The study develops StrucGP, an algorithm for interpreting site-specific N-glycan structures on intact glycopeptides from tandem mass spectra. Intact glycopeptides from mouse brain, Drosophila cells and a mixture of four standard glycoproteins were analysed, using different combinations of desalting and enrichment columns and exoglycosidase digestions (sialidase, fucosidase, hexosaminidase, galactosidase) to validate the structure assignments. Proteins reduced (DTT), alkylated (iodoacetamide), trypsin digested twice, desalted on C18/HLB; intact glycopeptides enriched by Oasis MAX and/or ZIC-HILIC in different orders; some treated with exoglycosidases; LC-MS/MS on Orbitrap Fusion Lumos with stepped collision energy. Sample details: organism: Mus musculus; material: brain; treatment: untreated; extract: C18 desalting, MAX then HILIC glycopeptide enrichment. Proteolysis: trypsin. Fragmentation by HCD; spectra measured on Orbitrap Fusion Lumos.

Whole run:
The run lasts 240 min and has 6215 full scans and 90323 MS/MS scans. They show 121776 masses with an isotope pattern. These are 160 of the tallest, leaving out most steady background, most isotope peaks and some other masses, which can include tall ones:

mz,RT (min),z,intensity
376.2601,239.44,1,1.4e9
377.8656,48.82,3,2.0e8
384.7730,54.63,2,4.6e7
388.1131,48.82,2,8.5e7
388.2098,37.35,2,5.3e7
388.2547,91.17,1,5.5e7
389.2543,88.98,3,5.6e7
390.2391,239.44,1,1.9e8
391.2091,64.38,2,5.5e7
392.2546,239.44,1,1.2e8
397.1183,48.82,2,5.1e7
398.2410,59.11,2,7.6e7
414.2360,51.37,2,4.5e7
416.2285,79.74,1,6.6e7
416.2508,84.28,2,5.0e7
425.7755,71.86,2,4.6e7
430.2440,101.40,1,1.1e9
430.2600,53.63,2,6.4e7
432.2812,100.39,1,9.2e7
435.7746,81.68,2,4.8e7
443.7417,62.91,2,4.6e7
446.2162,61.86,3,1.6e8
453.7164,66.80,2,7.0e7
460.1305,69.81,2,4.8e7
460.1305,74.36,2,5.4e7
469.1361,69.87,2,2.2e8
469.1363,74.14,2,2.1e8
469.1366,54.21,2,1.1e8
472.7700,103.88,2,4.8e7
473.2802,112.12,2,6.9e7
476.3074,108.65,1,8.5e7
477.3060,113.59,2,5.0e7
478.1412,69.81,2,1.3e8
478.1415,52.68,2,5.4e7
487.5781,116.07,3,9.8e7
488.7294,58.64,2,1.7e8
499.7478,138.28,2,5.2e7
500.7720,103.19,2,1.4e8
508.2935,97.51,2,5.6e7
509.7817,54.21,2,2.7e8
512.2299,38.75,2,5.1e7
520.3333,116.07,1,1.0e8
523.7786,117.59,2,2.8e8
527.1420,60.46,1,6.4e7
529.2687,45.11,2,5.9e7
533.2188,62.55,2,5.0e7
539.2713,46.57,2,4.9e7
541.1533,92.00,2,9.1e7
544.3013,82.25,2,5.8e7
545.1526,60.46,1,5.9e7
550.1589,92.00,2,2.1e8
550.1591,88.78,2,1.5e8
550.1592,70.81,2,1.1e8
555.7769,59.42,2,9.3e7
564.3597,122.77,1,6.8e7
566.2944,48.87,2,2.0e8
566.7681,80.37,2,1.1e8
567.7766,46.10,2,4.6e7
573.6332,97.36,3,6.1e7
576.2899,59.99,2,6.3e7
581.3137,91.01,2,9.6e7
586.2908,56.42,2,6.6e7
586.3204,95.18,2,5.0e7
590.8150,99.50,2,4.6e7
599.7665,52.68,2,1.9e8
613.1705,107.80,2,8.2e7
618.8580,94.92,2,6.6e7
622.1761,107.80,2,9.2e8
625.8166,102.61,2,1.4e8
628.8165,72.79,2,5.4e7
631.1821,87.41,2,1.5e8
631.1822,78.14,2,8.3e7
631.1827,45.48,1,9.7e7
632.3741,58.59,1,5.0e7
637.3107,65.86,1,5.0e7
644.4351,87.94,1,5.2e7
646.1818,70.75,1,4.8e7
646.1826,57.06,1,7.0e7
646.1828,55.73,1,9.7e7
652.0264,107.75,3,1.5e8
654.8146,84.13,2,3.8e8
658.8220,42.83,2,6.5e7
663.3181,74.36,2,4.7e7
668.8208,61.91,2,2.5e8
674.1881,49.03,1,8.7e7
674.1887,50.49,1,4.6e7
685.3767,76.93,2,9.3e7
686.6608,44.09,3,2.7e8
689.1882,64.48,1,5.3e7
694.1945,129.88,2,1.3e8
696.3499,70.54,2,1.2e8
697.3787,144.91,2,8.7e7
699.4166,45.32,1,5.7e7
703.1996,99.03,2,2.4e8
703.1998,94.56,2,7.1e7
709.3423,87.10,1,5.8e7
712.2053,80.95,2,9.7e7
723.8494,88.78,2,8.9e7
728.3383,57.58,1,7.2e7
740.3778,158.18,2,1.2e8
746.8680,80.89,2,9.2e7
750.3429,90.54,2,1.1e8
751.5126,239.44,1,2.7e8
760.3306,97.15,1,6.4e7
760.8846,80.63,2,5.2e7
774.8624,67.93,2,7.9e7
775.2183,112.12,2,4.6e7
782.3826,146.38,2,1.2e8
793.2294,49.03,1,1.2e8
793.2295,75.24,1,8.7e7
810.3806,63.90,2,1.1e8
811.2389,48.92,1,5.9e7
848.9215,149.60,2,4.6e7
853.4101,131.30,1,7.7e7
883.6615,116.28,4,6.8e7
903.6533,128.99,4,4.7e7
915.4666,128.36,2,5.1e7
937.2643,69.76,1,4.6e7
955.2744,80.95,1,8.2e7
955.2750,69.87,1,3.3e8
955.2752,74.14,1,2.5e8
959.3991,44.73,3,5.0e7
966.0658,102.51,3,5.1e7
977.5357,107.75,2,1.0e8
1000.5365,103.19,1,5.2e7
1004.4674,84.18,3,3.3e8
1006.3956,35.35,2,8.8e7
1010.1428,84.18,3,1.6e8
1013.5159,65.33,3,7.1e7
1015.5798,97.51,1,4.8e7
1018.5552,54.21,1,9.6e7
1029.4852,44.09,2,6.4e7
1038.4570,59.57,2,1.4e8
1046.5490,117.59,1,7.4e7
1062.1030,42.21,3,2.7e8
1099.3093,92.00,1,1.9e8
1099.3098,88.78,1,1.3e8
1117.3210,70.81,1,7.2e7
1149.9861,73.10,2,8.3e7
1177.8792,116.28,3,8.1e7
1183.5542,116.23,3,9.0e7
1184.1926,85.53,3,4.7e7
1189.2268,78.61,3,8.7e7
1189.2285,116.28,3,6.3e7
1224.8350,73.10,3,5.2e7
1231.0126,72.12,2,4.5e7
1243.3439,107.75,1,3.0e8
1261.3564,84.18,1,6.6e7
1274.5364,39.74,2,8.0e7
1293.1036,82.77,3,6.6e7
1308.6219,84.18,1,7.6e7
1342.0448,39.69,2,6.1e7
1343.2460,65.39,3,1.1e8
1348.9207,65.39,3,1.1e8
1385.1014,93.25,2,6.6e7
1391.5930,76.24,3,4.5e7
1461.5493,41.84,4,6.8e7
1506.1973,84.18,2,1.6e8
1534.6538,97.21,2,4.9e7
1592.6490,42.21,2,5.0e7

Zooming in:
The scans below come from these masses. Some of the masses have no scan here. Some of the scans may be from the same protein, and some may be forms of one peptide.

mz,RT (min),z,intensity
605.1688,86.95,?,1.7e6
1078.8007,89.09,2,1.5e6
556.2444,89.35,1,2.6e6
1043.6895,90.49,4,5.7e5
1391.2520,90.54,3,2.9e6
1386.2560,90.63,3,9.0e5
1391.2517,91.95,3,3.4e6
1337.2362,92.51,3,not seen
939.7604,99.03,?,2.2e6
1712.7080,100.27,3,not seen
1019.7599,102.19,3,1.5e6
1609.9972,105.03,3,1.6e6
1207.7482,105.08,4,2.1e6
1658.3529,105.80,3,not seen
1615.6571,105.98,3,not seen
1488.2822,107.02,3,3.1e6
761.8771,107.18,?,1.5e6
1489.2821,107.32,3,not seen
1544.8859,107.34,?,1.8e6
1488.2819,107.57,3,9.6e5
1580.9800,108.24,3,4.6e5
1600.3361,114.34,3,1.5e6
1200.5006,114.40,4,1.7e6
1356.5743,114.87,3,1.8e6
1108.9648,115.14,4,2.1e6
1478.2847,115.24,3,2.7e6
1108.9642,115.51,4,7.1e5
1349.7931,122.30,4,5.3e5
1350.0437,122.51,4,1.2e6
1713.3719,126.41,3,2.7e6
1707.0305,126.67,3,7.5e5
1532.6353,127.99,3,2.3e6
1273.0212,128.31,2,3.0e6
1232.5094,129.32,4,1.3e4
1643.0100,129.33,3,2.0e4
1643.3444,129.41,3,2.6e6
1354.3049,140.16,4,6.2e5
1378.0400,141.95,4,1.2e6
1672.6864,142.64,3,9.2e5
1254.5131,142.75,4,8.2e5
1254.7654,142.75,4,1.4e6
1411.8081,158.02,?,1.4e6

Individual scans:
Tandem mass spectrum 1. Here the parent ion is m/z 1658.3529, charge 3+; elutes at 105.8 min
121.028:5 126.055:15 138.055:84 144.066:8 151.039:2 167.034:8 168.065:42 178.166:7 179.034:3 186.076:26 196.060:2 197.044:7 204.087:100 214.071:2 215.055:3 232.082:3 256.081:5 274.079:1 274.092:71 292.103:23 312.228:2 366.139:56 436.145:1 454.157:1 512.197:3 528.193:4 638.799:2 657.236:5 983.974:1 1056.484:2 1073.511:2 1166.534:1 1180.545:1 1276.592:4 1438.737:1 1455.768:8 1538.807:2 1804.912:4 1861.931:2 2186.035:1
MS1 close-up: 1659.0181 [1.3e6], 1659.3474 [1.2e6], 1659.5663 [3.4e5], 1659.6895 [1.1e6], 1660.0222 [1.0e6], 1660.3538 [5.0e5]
Peptide candidates: no peptide assigned

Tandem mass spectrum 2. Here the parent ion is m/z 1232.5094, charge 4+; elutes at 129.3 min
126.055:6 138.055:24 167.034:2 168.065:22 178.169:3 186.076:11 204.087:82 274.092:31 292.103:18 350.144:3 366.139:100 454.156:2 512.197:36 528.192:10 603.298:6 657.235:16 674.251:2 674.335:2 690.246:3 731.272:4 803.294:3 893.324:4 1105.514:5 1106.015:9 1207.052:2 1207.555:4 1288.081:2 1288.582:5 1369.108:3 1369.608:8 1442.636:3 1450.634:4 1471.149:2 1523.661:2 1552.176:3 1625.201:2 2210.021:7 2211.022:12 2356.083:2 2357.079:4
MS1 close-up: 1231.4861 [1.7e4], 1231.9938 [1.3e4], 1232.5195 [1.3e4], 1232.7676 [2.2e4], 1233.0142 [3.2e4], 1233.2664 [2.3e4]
Peptide candidates: no peptide assigned

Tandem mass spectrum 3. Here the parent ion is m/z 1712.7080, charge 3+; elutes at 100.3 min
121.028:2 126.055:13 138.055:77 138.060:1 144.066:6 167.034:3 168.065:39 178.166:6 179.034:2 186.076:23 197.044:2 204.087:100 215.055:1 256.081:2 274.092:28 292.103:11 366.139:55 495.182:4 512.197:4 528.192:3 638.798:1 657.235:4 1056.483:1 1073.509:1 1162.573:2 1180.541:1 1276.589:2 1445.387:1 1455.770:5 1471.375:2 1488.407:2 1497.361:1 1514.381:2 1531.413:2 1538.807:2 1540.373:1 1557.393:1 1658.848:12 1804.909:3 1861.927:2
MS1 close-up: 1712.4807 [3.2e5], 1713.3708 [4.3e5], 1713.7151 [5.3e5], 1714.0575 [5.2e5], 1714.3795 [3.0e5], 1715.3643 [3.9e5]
Peptide candidates: no confident match

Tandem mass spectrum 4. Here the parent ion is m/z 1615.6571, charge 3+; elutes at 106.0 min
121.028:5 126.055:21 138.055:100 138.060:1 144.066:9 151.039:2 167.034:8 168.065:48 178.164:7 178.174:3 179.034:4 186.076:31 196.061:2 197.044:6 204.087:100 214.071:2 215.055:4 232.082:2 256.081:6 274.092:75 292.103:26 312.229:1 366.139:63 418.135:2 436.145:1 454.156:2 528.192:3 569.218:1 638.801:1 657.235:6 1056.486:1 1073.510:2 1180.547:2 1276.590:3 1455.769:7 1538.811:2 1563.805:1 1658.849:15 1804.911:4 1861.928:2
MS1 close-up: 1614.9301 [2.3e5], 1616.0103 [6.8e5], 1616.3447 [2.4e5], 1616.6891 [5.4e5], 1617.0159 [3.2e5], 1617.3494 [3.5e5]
Peptide candidates: no peptide assigned

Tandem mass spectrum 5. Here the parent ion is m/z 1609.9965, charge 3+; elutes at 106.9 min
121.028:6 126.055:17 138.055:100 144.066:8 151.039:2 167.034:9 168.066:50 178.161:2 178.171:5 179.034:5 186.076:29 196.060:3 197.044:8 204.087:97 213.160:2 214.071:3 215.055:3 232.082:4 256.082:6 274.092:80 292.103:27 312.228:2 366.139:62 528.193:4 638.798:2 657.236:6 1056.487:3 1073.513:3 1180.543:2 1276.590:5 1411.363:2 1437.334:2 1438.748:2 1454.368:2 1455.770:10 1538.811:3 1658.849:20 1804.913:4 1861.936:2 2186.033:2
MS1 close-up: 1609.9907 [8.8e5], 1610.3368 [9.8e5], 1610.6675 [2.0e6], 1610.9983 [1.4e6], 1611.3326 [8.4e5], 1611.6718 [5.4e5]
Peptide candidates:
1) VLVAPPSEEAN[Glycan:HexNAc6Hex7Fuc1NeuAc3]TTK, very likely, 90%
Source protein: Excitatory amino acid transporter 2 (Slc1a2, P43006)
Assigned peaks:
m/z 1073.513: y10
m/z 213.160: b2
m/z 312.228: b3
m/z 1056.487: y10-NH3
m/z 138.055: ox HexNAc fragment
m/z 144.066: ox HexNAc fragment
m/z 168.066: ox HexNAc-2H2O
m/z 186.076: ox HexNAc-H2O
m/z 204.087: ox HexNAc
m/z 274.092: ox NeuAc-H2O
m/z 292.103: ox NeuAc
m/z 366.139: ox HexHexNAc
m/z 528.193: ox Hex2HexNAc
m/z 657.236: ox HexHexNAcNeuAc
m/z 1455.770: Y0
m/z 1658.849: Y1
m/z 1804.913: Y1+Fuc
m/z 1861.936: Y2
m/z 2186.033: Y4

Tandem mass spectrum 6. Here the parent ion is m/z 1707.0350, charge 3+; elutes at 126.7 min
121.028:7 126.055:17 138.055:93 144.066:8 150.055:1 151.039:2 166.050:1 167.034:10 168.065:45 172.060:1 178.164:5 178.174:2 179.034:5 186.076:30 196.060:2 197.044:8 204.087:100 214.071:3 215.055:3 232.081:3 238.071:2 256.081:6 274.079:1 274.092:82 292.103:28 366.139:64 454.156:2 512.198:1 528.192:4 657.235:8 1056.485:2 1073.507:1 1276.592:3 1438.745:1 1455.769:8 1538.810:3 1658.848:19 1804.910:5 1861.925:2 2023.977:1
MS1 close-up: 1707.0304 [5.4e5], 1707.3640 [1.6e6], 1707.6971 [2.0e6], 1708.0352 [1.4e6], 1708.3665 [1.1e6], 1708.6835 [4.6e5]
Peptide candidates: no reliable match

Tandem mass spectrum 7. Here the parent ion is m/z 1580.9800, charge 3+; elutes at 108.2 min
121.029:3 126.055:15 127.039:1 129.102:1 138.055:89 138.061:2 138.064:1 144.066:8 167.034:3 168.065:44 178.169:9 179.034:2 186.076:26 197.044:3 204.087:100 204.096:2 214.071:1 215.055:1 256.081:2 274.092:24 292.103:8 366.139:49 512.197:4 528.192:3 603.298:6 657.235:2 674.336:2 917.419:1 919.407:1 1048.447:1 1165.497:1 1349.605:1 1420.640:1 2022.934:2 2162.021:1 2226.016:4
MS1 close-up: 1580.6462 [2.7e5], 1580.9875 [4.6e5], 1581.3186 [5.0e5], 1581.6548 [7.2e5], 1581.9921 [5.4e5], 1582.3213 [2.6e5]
Peptide candidates:
1) AVISMLN[Glycan:HexNAc5Hex6Fuc1NeuAc2]ETM[Oxidation]NEAPEETK with an M+2 precursor, very likely, 90%
Source protein: Excitatory amino acid transporter 2 (Slc1a2, P43006)
Assigned peaks:
m/z 603.298: y5
m/z 674.336: y6
m/z 917.419: y8
m/z 1165.497: y10
m/z 1349.605: b12
m/z 1420.640: b13
m/z 129.102: y1-H2O
m/z 138.055: ox HexNAc fragment
m/z 144.066: ox HexNAc fragment
m/z 168.065: ox HexNAc-2H2O
m/z 186.076: ox HexNAc-H2O
m/z 204.087: ox HexNAc
m/z 274.092: ox NeuAc-H2O
m/z 292.103: ox NeuAc
m/z 366.139: ox HexHexNAc
m/z 512.197: ox HexHexNAcFuc
m/z 528.192: ox Hex2HexNAc
m/z 657.235: ox HexHexNAcNeuAc
m/z 2022.934: Y0
m/z 2226.016: Y1

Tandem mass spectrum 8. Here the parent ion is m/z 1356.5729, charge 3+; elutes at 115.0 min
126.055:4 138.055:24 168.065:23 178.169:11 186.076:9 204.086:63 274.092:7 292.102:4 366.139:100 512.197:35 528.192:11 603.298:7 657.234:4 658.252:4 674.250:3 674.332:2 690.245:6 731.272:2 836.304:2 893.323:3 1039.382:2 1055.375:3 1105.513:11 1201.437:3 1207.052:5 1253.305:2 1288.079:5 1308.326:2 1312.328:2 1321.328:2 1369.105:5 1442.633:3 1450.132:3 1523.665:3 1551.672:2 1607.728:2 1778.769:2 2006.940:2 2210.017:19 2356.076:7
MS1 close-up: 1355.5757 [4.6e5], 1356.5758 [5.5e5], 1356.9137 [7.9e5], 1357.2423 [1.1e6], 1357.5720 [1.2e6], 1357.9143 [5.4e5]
Peptide candidates: no confident match

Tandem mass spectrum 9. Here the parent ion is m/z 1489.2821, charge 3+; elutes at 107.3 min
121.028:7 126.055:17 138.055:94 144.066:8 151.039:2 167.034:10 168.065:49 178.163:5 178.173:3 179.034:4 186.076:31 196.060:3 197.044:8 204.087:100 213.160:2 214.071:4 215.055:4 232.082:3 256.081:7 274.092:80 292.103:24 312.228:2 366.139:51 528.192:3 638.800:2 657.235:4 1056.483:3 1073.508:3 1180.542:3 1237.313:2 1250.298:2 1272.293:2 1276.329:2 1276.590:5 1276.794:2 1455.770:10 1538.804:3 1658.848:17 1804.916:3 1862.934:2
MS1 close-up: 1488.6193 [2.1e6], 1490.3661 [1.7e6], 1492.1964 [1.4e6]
Peptide candidates:
1) VLVAPPSEEANTTK plus an N-glycan near 3010 Da; its composition is open, very likely, 90%
Source protein: Excitatory amino acid transporter 2 (Slc1a2, P43006)
Assigned peaks:
m/z 1073.508: y10
m/z 213.160: b2
m/z 312.228: b3
m/z 1056.483: y10-NH3
m/z 138.055: ox HexNAc fragment
m/z 144.066: ox HexNAc fragment
m/z 168.065: ox HexNAc-2H2O
m/z 186.076: ox HexNAc-H2O
m/z 204.087: ox HexNAc
m/z 366.139: ox HexHexNAc
m/z 528.192: ox Hex2HexNAc
m/z 1455.770: Y0
m/z 1658.848: Y1
m/z 1804.916: Y1+Fuc

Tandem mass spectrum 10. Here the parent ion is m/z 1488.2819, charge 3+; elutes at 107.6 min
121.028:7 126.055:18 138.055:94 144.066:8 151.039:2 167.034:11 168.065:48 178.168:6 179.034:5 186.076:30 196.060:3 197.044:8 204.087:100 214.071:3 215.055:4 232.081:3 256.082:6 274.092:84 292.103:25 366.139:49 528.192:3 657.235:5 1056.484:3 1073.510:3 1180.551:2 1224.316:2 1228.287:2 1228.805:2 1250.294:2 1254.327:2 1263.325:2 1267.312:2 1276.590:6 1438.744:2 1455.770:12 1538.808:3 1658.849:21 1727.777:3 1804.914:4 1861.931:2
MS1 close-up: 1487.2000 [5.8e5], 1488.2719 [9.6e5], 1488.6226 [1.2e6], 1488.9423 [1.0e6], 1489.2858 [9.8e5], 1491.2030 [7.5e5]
Peptide candidates: no reliable match

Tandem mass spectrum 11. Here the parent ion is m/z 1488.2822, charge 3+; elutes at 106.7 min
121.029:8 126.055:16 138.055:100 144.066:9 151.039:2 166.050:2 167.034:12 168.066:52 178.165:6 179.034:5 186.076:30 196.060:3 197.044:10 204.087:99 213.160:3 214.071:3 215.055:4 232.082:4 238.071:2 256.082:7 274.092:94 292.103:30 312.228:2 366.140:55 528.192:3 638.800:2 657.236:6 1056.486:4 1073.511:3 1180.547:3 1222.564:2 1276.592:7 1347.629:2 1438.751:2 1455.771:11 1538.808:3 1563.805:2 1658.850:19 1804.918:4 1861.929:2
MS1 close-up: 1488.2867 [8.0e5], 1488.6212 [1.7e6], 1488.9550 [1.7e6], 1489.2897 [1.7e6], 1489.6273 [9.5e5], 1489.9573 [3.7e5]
Peptide candidates:
1) VLVAPPSEEAN[Glycan:HexNAc5Hex6Fuc1NeuAc3]TTK, very likely, 90%
Source protein: Excitatory amino acid transporter 2 (Slc1a2, P43006)
Assigned peaks:
m/z 1073.511: y10
m/z 213.160: b2
m/z 312.228: b3
m/z 1056.486: y10-NH3
m/z 138.055: ox HexNAc fragment
m/z 144.066: ox HexNAc fragment
m/z 168.066: ox HexNAc-2H2O
m/z 186.076: ox HexNAc-H2O
m/z 204.087: ox HexNAc
m/z 274.092: ox NeuAc-H2O
m/z 292.103: ox NeuAc
m/z 366.140: ox HexHexNAc
m/z 528.192: ox Hex2HexNAc
m/z 657.236: ox HexHexNAcNeuAc
m/z 1455.771: Y0
m/z 1658.850: Y1
m/z 1804.918: Y1+Fuc
m/z 1861.929: Y2

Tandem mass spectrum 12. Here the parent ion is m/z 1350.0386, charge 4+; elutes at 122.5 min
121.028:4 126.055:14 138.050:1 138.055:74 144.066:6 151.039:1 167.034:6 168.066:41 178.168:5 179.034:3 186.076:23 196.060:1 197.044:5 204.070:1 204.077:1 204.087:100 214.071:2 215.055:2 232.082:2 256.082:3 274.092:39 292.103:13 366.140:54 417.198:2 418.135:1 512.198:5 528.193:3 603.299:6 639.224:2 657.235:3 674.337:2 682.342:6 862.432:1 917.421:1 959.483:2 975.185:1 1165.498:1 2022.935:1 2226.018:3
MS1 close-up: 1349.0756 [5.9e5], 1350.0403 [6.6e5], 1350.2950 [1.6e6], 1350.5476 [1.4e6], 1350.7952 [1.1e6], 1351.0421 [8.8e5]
Peptide candidates:
1) AVISMLN[Glycan:HexNAc6Hex7Fuc1NeuAc3]ETM[Oxidation]NEAPEETK with an M+2 precursor, very likely, 90%
Source protein: Excitatory amino acid transporter 2 (Slc1a2, P43006)
Assigned peaks:
m/z 603.299: y5
m/z 674.337: y6
m/z 917.421: y8
m/z 1165.498: y10
m/z 959.483: b9
m/z 138.055: ox HexNAc fragment
m/z 144.066: ox HexNAc fragment
m/z 168.066: ox HexNAc-2H2O
m/z 186.076: ox HexNAc-H2O
m/z 204.087: ox HexNAc
m/z 274.092: ox NeuAc-H2O
m/z 292.103: ox NeuAc
m/z 366.140: ox HexHexNAc
m/z 512.198: ox HexHexNAcFuc
m/z 528.193: ox Hex2HexNAc
m/z 657.235: ox HexHexNAcNeuAc
m/z 2022.935: Y0
m/z 2226.018: Y1

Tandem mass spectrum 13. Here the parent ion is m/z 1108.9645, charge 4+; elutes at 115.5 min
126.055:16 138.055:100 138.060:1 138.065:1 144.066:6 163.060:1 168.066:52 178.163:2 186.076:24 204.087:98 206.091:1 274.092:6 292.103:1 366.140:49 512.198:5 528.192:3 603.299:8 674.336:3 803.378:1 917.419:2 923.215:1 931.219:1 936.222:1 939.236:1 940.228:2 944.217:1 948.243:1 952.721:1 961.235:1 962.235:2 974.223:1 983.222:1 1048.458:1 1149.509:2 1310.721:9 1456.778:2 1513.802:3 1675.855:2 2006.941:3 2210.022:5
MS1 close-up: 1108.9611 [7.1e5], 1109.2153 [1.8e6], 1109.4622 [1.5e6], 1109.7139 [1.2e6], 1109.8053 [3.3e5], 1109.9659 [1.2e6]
Peptide candidates:
1) AVISMLN[Glycan:HexNAc5Hex6Fuc1NeuAc1]ETMNEAPEETK with an M+1 precursor, very likely, 90%
Source protein: Excitatory amino acid transporter 2 (Slc1a2, P43006)
Assigned peaks:
m/z 603.299: y5
m/z 674.336: y6
m/z 803.378: y7
m/z 917.419: y8
m/z 1048.458: y9
m/z 1149.509: y10
m/z 138.055: ox HexNAc fragment
m/z 144.066: ox HexNAc fragment
m/z 168.066: ox HexNAc-2H2O
m/z 186.076: ox HexNAc-H2O
m/z 204.087: ox HexNAc
m/z 274.092: ox NeuAc-H2O
m/z 292.103: ox NeuAc
m/z 366.140: ox HexHexNAc
m/z 512.198: ox HexHexNAcFuc
m/z 528.192: ox Hex2HexNAc
m/z 2006.941: Y0
m/z 2210.022: Y1

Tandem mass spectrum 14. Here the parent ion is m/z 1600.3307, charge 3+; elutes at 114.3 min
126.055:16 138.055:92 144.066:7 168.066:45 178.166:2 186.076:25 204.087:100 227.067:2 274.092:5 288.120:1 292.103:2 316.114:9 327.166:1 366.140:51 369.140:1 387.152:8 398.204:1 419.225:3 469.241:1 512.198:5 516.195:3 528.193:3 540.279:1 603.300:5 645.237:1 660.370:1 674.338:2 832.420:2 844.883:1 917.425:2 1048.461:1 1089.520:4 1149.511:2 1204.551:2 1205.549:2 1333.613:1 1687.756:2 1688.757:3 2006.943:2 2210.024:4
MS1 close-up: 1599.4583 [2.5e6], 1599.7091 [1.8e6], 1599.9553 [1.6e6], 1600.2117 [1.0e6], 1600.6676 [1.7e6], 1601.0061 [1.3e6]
Peptide candidates:
1) AVISMLN[Glycan:HexNAc6Hex7Fuc1NeuAc1]ETMNEAPEETK with an M+2 precursor, very likely, 90%
Source protein: Excitatory amino acid transporter 2 (Slc1a2, P43006)
Assigned peaks:
m/z 603.300: y5
m/z 674.338: y6
m/z 917.425: y8
m/z 1048.461: y9
m/z 1149.511: y10
m/z 1333.613: b12
m/z 138.055: ox HexNAc fragment
m/z 144.066: ox HexNAc fragment
m/z 168.066: ox HexNAc-2H2O
m/z 186.076: ox HexNAc-H2O
m/z 204.087: ox HexNAc
m/z 274.092: ox NeuAc-H2O
m/z 292.103: ox NeuAc
m/z 366.140: ox HexHexNAc
m/z 512.198: ox HexHexNAcFuc
m/z 528.193: ox Hex2HexNAc
m/z 2006.943: Y0
m/z 2210.024: Y1

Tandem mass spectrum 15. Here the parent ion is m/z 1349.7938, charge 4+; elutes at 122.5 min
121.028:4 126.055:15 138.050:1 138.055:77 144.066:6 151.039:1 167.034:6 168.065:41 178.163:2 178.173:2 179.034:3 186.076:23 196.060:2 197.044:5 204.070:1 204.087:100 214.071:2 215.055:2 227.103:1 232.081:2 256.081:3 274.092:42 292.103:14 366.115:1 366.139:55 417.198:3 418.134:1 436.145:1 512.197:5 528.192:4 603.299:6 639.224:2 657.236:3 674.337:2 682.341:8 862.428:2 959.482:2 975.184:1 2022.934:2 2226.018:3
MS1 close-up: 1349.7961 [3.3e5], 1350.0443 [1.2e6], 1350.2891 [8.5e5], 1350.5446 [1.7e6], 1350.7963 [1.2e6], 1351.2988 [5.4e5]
Peptide candidates: unidentified

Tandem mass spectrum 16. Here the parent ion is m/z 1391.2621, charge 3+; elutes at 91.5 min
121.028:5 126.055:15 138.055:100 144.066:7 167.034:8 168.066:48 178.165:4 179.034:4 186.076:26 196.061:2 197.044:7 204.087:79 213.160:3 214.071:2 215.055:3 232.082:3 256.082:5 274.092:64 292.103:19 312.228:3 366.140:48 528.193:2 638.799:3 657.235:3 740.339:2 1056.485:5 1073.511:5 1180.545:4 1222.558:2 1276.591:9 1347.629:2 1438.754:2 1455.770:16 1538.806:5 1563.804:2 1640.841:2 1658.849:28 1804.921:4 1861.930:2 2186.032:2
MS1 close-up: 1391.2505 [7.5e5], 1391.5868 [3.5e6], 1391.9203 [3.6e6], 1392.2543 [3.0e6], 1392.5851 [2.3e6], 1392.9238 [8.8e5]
Peptide candidates:
1) VLVAPPSEEANTTK carrying about 2716 Da of N-glycan of unsettled composition, very likely, 90%
Source protein: Excitatory amino acid transporter 2 (Slc1a2, P43006)
Assigned peaks:
m/z 1073.511: y10
m/z 213.160: b2
m/z 312.228: b3
m/z 1056.485: y10-NH3
m/z 138.055: ox HexNAc fragment
m/z 144.066: ox HexNAc fragment
m/z 168.066: ox HexNAc-2H2O
m/z 186.076: ox HexNAc-H2O
m/z 204.087: ox HexNAc
m/z 274.092: ox NeuAc-H2O
m/z 292.103: ox NeuAc
m/z 366.140: ox HexHexNAc
m/z 528.193: ox Hex2HexNAc
m/z 657.235: ox HexHexNAcNeuAc
m/z 1455.770: Y0
m/z 1658.849: Y1
m/z 1804.921: Y1+Fuc
m/z 1861.930: Y2
m/z 2186.032: Y4

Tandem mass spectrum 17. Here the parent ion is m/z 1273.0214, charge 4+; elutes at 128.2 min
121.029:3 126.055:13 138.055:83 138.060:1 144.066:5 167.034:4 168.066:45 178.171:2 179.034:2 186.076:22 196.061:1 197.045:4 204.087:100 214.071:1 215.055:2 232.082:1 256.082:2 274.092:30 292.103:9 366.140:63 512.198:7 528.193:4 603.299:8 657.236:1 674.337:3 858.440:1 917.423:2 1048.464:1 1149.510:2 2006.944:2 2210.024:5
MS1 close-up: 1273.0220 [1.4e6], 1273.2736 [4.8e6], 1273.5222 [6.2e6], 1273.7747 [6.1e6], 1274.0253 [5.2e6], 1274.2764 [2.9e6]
Peptide candidates:
1) AVISMLN[Glycan:HexNAc6Hex7Fuc1NeuAc2]ETMNEAPEETK with an M+1 precursor, very likely, 90%
Source protein: Excitatory amino acid transporter 2 (Slc1a2, P43006)
Assigned peaks:
m/z 603.299: y5
m/z 674.337: y6
m/z 917.423: y8
m/z 1048.464: y9
m/z 1149.510: y10
m/z 858.440: b8
m/z 138.055: ox HexNAc fragment
m/z 144.066: ox HexNAc fragment
m/z 168.066: ox HexNAc-2H2O
m/z 186.076: ox HexNAc-H2O
m/z 204.087: ox HexNAc
m/z 274.092: ox NeuAc-H2O
m/z 292.103: ox NeuAc
m/z 366.140: ox HexHexNAc
m/z 512.198: ox HexHexNAcFuc
m/z 528.193: ox Hex2HexNAc
m/z 657.236: ox HexHexNAcNeuAc
m/z 2006.944: Y0
m/z 2210.024: Y1

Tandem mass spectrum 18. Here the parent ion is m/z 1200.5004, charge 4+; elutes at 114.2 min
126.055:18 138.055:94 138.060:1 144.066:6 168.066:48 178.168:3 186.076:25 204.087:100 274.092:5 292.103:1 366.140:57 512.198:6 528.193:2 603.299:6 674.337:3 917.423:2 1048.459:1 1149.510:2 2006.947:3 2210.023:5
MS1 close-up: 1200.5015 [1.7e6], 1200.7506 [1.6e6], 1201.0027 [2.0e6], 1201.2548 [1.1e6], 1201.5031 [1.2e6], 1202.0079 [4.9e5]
Peptide candidates:
1) AVISMLN[Glycan:HexNAc6Hex7Fuc1NeuAc1]ETMNEAPEETK with an M+2 precursor, very likely, 90%
Source protein: Excitatory amino acid transporter 2 (Slc1a2, P43006)
Assigned peaks:
m/z 603.299: y5
m/z 674.337: y6
m/z 917.423: y8
m/z 1048.459: y9
m/z 1149.510: y10
m/z 138.055: ox HexNAc fragment
m/z 144.066: ox HexNAc fragment
m/z 168.066: ox HexNAc-2H2O
m/z 186.076: ox HexNAc-H2O
m/z 204.087: ox HexNAc
m/z 274.092: ox NeuAc-H2O
m/z 292.103: ox NeuAc
m/z 366.140: ox HexHexNAc
m/z 512.198: ox HexHexNAcFuc
m/z 528.193: ox Hex2HexNAc
m/z 2006.947: Y0
m/z 2210.023: Y1

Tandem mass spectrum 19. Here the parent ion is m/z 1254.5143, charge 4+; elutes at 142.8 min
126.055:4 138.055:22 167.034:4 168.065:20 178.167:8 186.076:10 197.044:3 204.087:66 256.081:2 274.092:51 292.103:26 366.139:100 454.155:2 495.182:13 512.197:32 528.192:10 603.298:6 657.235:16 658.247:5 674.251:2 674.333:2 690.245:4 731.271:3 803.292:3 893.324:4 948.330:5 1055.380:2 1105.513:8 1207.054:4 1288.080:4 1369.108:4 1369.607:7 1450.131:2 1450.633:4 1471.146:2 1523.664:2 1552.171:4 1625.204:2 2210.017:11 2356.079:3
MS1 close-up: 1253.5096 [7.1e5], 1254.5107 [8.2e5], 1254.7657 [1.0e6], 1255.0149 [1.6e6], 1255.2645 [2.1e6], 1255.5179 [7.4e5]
Peptide candidates: unassigned

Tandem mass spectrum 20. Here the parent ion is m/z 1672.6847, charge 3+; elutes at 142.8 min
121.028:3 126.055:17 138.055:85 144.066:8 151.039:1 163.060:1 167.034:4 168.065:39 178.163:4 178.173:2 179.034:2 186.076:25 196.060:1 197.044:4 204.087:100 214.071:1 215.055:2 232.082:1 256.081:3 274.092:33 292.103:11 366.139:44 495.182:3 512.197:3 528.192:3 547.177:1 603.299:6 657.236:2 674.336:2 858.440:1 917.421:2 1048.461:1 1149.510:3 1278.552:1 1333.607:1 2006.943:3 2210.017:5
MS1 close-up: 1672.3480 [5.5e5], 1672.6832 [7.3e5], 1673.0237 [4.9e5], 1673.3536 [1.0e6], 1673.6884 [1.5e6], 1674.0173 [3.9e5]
Peptide candidates:
1) AVISMLN[Glycan:HexNAc5Hex6Fuc1NeuAc3]ETMNEAPEETK with an M+2 precursor, very likely, 90%
Source protein: Excitatory amino acid transporter 2 (Slc1a2, P43006)
Assigned peaks:
m/z 603.299: y5
m/z 674.336: y6
m/z 917.421: y8
m/z 1048.461: y9
m/z 1149.510: y10
m/z 1278.552: y11
m/z 858.440: b8
m/z 1333.607: b12
m/z 138.055: ox HexNAc fragment
m/z 144.066: ox HexNAc fragment
m/z 168.065: ox HexNAc-2H2O
m/z 186.076: ox HexNAc-H2O
m/z 204.087: ox HexNAc
m/z 274.092: ox NeuAc-H2O
m/z 292.103: ox NeuAc
m/z 366.139: ox HexHexNAc
m/z 512.197: ox HexHexNAcFuc
m/z 528.192: ox Hex2HexNAc
m/z 657.236: ox HexHexNAcNeuAc
m/z 2006.943: Y0
m/z 2210.017: Y1

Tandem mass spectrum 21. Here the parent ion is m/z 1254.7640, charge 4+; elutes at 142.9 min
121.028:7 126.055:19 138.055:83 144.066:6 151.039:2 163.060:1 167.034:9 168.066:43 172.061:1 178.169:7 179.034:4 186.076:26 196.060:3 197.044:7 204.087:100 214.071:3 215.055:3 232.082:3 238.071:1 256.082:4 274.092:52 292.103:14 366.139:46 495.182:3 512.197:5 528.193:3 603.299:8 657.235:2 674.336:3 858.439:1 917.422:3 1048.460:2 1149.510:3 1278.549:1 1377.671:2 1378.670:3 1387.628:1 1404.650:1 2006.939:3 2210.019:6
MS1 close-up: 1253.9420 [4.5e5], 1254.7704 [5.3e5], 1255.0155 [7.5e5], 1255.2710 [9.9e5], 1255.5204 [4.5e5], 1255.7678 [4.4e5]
Peptide candidates:
1) AVISMLN[Glycan:HexNAc5Hex6Fuc1NeuAc3]ETMNEAPEETK with an M+2 precursor, very likely, 90%
Source protein: Excitatory amino acid transporter 2 (Slc1a2, P43006)
Assigned peaks:
m/z 603.299: y5
m/z 674.336: y6
m/z 917.422: y8
m/z 1048.460: y9
m/z 1149.510: y10
m/z 1278.549: y11
m/z 858.439: b8
m/z 1404.650: b13
m/z 1387.628: b13-NH3
m/z 138.055: ox HexNAc fragment
m/z 144.066: ox HexNAc fragment
m/z 168.066: ox HexNAc-2H2O
m/z 186.076: ox HexNAc-H2O
m/z 204.087: ox HexNAc
m/z 274.092: ox NeuAc-H2O
m/z 292.103: ox NeuAc
m/z 366.139: ox HexHexNAc
m/z 512.197: ox HexHexNAcFuc
m/z 528.193: ox Hex2HexNAc
m/z 657.235: ox HexHexNAcNeuAc
m/z 2006.939: Y0
m/z 2210.019: Y1

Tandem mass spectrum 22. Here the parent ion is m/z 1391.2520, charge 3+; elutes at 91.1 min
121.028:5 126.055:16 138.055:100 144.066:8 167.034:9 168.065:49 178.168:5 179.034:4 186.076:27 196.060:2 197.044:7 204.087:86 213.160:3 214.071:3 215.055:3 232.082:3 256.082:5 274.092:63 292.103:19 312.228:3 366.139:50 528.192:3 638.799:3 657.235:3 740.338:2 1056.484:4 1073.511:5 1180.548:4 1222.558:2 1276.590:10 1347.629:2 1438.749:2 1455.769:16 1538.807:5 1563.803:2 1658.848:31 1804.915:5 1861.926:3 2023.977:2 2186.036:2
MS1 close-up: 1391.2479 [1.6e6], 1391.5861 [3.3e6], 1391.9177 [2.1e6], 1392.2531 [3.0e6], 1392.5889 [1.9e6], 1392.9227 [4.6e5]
Peptide candidates:
1) VLVAPPSEEAN[Glycan:HexNAc5Hex6Fuc1NeuAc2]TTK, very likely, 90%
Source protein: Excitatory amino acid transporter 2 (Slc1a2, P43006)
Assigned peaks:
m/z 1073.511: y10
m/z 213.160: b2
m/z 312.228: b3
m/z 1056.484: y10-NH3
m/z 138.055: ox HexNAc fragment
m/z 144.066: ox HexNAc fragment
m/z 168.065: ox HexNAc-2H2O
m/z 186.076: ox HexNAc-H2O
m/z 204.087: ox HexNAc
m/z 274.092: ox NeuAc-H2O
m/z 292.103: ox NeuAc
m/z 366.139: ox HexHexNAc
m/z 528.192: ox Hex2HexNAc
m/z 657.235: ox HexHexNAcNeuAc
m/z 1455.769: Y0
m/z 1658.848: Y1
m/z 1804.915: Y1+Fuc
m/z 1861.926: Y2
m/z 2023.977: Y3
m/z 2186.036: Y4

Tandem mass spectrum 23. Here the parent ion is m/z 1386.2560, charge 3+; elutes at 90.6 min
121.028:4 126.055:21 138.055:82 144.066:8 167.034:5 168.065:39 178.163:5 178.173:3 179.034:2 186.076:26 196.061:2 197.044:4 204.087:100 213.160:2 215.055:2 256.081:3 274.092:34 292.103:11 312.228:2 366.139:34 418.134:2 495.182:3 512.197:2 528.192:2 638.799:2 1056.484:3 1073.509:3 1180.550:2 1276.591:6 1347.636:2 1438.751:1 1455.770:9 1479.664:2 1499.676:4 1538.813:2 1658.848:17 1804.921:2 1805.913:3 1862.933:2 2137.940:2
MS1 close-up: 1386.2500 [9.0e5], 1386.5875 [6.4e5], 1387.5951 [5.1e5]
Peptide candidates:
1) VLVAPPSEEANTTK with an N-glycan of about 2700 Da, composition not settled, taking the precursor as the M+1 isotope peak, very likely, 90%
Source protein: Excitatory amino acid transporter 2 (Slc1a2, P43006)
Assigned peaks:
m/z 1073.509: y10
m/z 213.160: b2
m/z 312.228: b3
m/z 1056.484: y10-NH3
m/z 138.055: ox HexNAc fragment
m/z 144.066: ox HexNAc fragment
m/z 168.065: ox HexNAc-2H2O
m/z 186.076: ox HexNAc-H2O
m/z 204.087: ox HexNAc
m/z 274.092: ox NeuAc-H2O
m/z 292.103: ox NeuAc
m/z 366.139: ox HexHexNAc
m/z 512.197: ox HexHexNAcFuc
m/z 528.192: ox Hex2HexNAc
m/z 1455.770: Y0
m/z 1658.848: Y1
m/z 1804.921: Y1+Fuc
m/z 1805.913: Y1+Fuc isotope

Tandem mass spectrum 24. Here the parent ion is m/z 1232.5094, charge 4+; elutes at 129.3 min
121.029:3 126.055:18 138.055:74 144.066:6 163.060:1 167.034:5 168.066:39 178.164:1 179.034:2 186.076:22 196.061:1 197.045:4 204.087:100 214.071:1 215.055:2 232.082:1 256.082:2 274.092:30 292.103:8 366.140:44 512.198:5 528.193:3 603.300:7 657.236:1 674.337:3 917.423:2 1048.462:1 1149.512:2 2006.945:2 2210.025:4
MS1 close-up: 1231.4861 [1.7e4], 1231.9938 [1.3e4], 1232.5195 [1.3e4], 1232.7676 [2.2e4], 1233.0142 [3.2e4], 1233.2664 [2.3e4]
Peptide candidates:
1) AVISMLN[Glycan:HexNAc6Hex6Fuc1NeuAc2]ETMNEAPEETK with an M+1 precursor, very likely, 90%
Source protein: Excitatory amino acid transporter 2 (Slc1a2, P43006)
Assigned peaks:
m/z 603.300: y5
m/z 674.337: y6
m/z 917.423: y8
m/z 1048.462: y9
m/z 1149.512: y10
m/z 138.055: ox HexNAc fragment
m/z 144.066: ox HexNAc fragment
m/z 168.066: ox HexNAc-2H2O
m/z 186.076: ox HexNAc-H2O
m/z 204.087: ox HexNAc
m/z 274.092: ox NeuAc-H2O
m/z 292.103: ox NeuAc
m/z 366.140: ox HexHexNAc
m/z 512.198: ox HexHexNAcFuc
m/z 528.193: ox Hex2HexNAc
m/z 657.236: ox HexHexNAcNeuAc
m/z 2006.945: Y0
m/z 2210.025: Y1

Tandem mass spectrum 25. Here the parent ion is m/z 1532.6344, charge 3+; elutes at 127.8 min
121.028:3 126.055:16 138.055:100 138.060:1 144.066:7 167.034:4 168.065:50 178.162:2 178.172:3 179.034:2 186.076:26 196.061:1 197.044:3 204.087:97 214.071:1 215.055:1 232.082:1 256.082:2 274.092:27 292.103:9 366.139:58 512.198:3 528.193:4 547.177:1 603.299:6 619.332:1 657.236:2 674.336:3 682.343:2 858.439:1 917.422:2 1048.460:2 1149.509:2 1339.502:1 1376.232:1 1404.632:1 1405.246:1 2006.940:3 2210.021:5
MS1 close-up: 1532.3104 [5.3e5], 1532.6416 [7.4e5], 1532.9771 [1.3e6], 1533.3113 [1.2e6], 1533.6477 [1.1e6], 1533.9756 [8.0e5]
Peptide candidates:
1) AVISMLN[Glycan:HexNAc5Hex7Fuc1NeuAc1]ETMNEAPEETK with an M+2 precursor, very likely, 90%
Source protein: Excitatory amino acid transporter 2 (Slc1a2, P43006)
Assigned peaks:
m/z 603.299: y5
m/z 674.336: y6
m/z 917.422: y8
m/z 1048.460: y9
m/z 1149.509: y10
m/z 858.439: b8
m/z 138.055: ox HexNAc fragment
m/z 144.066: ox HexNAc fragment
m/z 168.065: ox HexNAc-2H2O
m/z 186.076: ox HexNAc-H2O
m/z 204.087: ox HexNAc
m/z 274.092: ox NeuAc-H2O
m/z 292.103: ox NeuAc
m/z 366.139: ox HexHexNAc
m/z 512.198: ox HexHexNAcFuc
m/z 528.193: ox Hex2HexNAc
m/z 657.236: ox HexHexNAcNeuAc
m/z 2006.940: Y0
m/z 2210.021: Y1

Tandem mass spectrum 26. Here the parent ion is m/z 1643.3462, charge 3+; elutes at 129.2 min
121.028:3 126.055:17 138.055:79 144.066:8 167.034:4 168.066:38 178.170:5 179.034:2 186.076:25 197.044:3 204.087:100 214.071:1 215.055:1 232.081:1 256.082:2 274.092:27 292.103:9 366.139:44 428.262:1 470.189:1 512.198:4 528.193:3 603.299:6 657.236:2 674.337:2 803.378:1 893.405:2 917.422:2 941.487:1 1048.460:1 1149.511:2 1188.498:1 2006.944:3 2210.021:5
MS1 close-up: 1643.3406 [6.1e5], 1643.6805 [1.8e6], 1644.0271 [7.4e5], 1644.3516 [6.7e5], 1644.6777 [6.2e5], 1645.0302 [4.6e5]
Peptide candidates:
1) AVISMLN[Glycan:HexNAc6Hex6Fuc1NeuAc2]ETMNEAPEETK with an M+2 precursor, very likely, 90%
Source protein: Excitatory amino acid transporter 2 (Slc1a2, P43006)
Assigned peaks:
m/z 603.299: y5
m/z 674.337: y6
m/z 803.378: y7
m/z 917.422: y8
m/z 1048.460: y9
m/z 1149.511: y10
m/z 138.055: ox HexNAc fragment
m/z 144.066: ox HexNAc fragment
m/z 168.066: ox HexNAc-2H2O
m/z 186.076: ox HexNAc-H2O
m/z 204.087: ox HexNAc
m/z 274.092: ox NeuAc-H2O
m/z 292.103: ox NeuAc
m/z 366.139: ox HexHexNAc
m/z 512.198: ox HexHexNAcFuc
m/z 528.193: ox Hex2HexNAc
m/z 657.236: ox HexHexNAcNeuAc
m/z 2006.944: Y0
m/z 2210.021: Y1

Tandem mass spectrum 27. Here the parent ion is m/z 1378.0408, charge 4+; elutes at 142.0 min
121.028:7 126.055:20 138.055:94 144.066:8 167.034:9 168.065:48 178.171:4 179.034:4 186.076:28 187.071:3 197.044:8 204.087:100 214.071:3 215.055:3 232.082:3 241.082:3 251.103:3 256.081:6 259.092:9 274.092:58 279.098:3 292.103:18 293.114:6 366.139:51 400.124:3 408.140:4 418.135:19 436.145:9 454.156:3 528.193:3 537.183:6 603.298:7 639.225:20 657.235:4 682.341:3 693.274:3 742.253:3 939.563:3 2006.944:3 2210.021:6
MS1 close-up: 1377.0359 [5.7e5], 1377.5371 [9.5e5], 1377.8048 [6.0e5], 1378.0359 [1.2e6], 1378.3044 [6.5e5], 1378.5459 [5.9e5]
Peptide candidates: none found

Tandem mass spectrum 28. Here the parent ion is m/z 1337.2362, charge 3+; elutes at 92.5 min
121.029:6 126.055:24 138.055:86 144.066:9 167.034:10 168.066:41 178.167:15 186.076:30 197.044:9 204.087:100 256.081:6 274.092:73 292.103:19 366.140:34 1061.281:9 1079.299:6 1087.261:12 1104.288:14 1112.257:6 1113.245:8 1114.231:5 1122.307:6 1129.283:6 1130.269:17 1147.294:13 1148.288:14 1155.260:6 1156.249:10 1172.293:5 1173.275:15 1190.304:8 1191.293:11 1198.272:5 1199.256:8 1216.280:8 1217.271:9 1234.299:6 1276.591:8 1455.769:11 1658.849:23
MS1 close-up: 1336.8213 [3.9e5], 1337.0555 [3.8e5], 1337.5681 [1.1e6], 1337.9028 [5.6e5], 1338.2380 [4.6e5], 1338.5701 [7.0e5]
Peptide candidates: unknown

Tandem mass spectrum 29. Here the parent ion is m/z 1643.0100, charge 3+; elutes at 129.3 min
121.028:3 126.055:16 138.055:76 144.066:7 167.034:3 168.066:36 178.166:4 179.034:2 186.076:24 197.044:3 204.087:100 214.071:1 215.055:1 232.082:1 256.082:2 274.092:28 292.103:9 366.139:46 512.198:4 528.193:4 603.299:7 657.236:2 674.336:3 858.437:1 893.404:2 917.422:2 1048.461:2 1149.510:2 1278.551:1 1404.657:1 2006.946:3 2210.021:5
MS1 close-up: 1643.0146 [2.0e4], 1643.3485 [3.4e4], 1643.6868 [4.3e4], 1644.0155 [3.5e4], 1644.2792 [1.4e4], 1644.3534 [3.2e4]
Peptide candidates:
1) AVISMLN[Glycan:HexNAc6Hex6Fuc1NeuAc2]ETMNEAPEETK with an M+1 precursor, very likely, 90%
Source protein: Excitatory amino acid transporter 2 (Slc1a2, P43006)
Assigned peaks:
m/z 603.299: y5
m/z 674.336: y6
m/z 917.422: y8
m/z 1048.461: y9
m/z 1149.510: y10
m/z 1278.551: y11
m/z 858.437: b8
m/z 1404.657: b13
m/z 138.055: ox HexNAc fragment
m/z 144.066: ox HexNAc fragment
m/z 168.066: ox HexNAc-2H2O
m/z 186.076: ox HexNAc-H2O
m/z 204.087: ox HexNAc
m/z 274.092: ox NeuAc-H2O
m/z 292.103: ox NeuAc
m/z 366.139: ox HexHexNAc
m/z 512.198: ox HexHexNAcFuc
m/z 528.193: ox Hex2HexNAc
m/z 657.236: ox HexHexNAcNeuAc
m/z 2006.946: Y0
m/z 2210.021: Y1

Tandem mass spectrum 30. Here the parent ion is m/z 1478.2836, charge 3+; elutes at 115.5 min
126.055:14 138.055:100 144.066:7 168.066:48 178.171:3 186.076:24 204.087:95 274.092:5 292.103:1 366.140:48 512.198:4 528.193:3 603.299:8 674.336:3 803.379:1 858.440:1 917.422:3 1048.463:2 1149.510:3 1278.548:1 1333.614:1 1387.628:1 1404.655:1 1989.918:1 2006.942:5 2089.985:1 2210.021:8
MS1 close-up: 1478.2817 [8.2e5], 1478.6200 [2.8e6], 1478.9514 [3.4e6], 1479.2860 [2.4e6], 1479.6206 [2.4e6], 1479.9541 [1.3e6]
Peptide candidates:
1) AVISMLN[Glycan:HexNAc5Hex6Fuc1NeuAc1]ETMNEAPEETK with an M+1 precursor, very likely, 90%
Source protein: Excitatory amino acid transporter 2 (Slc1a2, P43006)
Assigned peaks:
m/z 603.299: y5
m/z 674.336: y6
m/z 803.379: y7
m/z 917.422: y8
m/z 1048.463: y9
m/z 1149.510: y10
m/z 1278.548: y11
m/z 858.440: b8
m/z 1333.614: b12
m/z 1404.655: b13
m/z 1387.628: b13-NH3
m/z 138.055: ox HexNAc fragment
m/z 144.066: ox HexNAc fragment
m/z 168.066: ox HexNAc-2H2O
m/z 186.076: ox HexNAc-H2O
m/z 204.087: ox HexNAc
m/z 274.092: ox NeuAc-H2O
m/z 292.103: ox NeuAc
m/z 366.140: ox HexHexNAc
m/z 512.198: ox HexHexNAcFuc
m/z 528.193: ox Hex2HexNAc
m/z 2006.942: Y0
m/z 2210.021: Y1

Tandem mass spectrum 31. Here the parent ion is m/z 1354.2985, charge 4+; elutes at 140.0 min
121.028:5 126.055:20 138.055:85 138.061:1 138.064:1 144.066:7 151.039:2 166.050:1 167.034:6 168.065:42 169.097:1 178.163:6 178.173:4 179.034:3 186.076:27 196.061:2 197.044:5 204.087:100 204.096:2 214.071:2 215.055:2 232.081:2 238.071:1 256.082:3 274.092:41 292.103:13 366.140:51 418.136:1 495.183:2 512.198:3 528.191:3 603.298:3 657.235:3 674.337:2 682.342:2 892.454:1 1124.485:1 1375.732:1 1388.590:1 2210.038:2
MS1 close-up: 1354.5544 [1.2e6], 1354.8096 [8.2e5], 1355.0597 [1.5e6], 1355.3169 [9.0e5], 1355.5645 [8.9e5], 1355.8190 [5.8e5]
Peptide candidates: unknown

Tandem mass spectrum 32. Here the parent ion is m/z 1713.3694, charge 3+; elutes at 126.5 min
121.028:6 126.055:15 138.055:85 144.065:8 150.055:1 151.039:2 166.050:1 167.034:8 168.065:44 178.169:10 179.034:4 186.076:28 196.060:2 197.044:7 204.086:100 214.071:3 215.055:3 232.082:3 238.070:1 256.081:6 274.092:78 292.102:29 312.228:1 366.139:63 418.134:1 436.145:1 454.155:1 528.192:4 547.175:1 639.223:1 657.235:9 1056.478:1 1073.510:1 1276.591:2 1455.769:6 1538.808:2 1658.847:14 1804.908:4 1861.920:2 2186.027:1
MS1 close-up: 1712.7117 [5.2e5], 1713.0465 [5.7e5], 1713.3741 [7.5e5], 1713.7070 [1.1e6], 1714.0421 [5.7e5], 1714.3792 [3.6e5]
Peptide candidates: not identified

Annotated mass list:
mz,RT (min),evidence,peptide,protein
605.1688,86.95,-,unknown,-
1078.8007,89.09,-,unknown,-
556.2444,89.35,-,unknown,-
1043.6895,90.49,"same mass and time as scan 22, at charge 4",VLVAPPSEEAN[Glycan:HexNAc5Hex6Fuc1NeuAc2]TTK,Slc1a2
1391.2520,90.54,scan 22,VLVAPPSEEAN[Glycan:HexNAc5Hex6Fuc1NeuAc2]TTK,Slc1a2
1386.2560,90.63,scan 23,"VLVAPPSEEANTTK plus an N-glycan near 2700 Da; its composition is open, taking the precursor as the M+1 isotope peak",Slc1a2
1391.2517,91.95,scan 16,VLVAPPSEEANTTK carrying about 2716 Da of N-glycan of unsettled composition,Slc1a2
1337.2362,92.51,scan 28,unknown,-
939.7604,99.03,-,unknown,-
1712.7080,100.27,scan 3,unknown,-
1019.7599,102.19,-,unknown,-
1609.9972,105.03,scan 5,VLVAPPSEEAN[Glycan:HexNAc6Hex7Fuc1NeuAc3]TTK,Slc1a2
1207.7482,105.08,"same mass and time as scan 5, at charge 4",VLVAPPSEEAN[Glycan:HexNAc6Hex7Fuc1NeuAc3]TTK,Slc1a2
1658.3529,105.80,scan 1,unknown,-
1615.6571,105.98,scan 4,unknown,-
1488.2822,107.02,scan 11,VLVAPPSEEAN[Glycan:HexNAc5Hex6Fuc1NeuAc3]TTK,Slc1a2
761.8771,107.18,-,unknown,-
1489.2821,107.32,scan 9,VLVAPPSEEANTTK plus an N-glycan near 3010 Da; its composition is open,Slc1a2
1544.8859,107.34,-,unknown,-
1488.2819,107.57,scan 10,unknown,-
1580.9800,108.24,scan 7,AVISMLN[Glycan:HexNAc5Hex6Fuc1NeuAc2]ETM[Oxidation]NEAPEETK with an M+2 precursor,Slc1a2
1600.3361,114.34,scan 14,AVISMLN[Glycan:HexNAc6Hex7Fuc1NeuAc1]ETMNEAPEETK with an M+2 precursor,Slc1a2
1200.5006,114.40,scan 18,AVISMLN[Glycan:HexNAc6Hex7Fuc1NeuAc1]ETMNEAPEETK with an M+2 precursor,Slc1a2
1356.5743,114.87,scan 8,unknown,-
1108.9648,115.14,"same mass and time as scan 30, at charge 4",AVISMLN[Glycan:HexNAc5Hex6Fuc1NeuAc1]ETMNEAPEETK with an M+1 precursor,Slc1a2
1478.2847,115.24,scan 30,AVISMLN[Glycan:HexNAc5Hex6Fuc1NeuAc1]ETMNEAPEETK with an M+1 precursor,Slc1a2
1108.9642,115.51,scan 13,AVISMLN[Glycan:HexNAc5Hex6Fuc1NeuAc1]ETMNEAPEETK with an M+1 precursor,Slc1a2
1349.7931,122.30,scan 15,unknown,-
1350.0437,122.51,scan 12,AVISMLN[Glycan:HexNAc6Hex7Fuc1NeuAc3]ETM[Oxidation]NEAPEETK with an M+2 precursor,Slc1a2
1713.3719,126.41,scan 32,unknown,-
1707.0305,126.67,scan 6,unknown,-
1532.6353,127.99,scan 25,AVISMLN[Glycan:HexNAc5Hex7Fuc1NeuAc1]ETMNEAPEETK with an M+2 precursor,Slc1a2
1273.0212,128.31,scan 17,AVISMLN[Glycan:HexNAc6Hex7Fuc1NeuAc2]ETMNEAPEETK with an M+1 precursor,Slc1a2
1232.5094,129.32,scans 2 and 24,AVISMLN[Glycan:HexNAc6Hex6Fuc1NeuAc2]ETMNEAPEETK with an M+1 precursor,Slc1a2
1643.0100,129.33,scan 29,AVISMLN[Glycan:HexNAc6Hex6Fuc1NeuAc2]ETMNEAPEETK with an M+1 precursor,Slc1a2
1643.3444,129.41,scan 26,AVISMLN[Glycan:HexNAc6Hex6Fuc1NeuAc2]ETMNEAPEETK with an M+2 precursor,Slc1a2
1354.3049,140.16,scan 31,unknown,-
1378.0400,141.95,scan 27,unknown,-
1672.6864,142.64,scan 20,AVISMLN[Glycan:HexNAc5Hex6Fuc1NeuAc3]ETMNEAPEETK with an M+2 precursor,Slc1a2
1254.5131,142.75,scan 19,unknown,-
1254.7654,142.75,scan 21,AVISMLN[Glycan:HexNAc5Hex6Fuc1NeuAc3]ETMNEAPEETK with an M+2 precursor,Slc1a2
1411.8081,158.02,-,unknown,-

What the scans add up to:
- Scans 5, 7, 9, 11, 12, 13, 14, 16, 17, 18, 20, 21, 22, 23, 24, 25, 26, 29 and 30: 2 peptides of Excitatory amino acid transporter 2 (Slc1a2, P43006). These scans cover residues 195-226 of its 572 residues.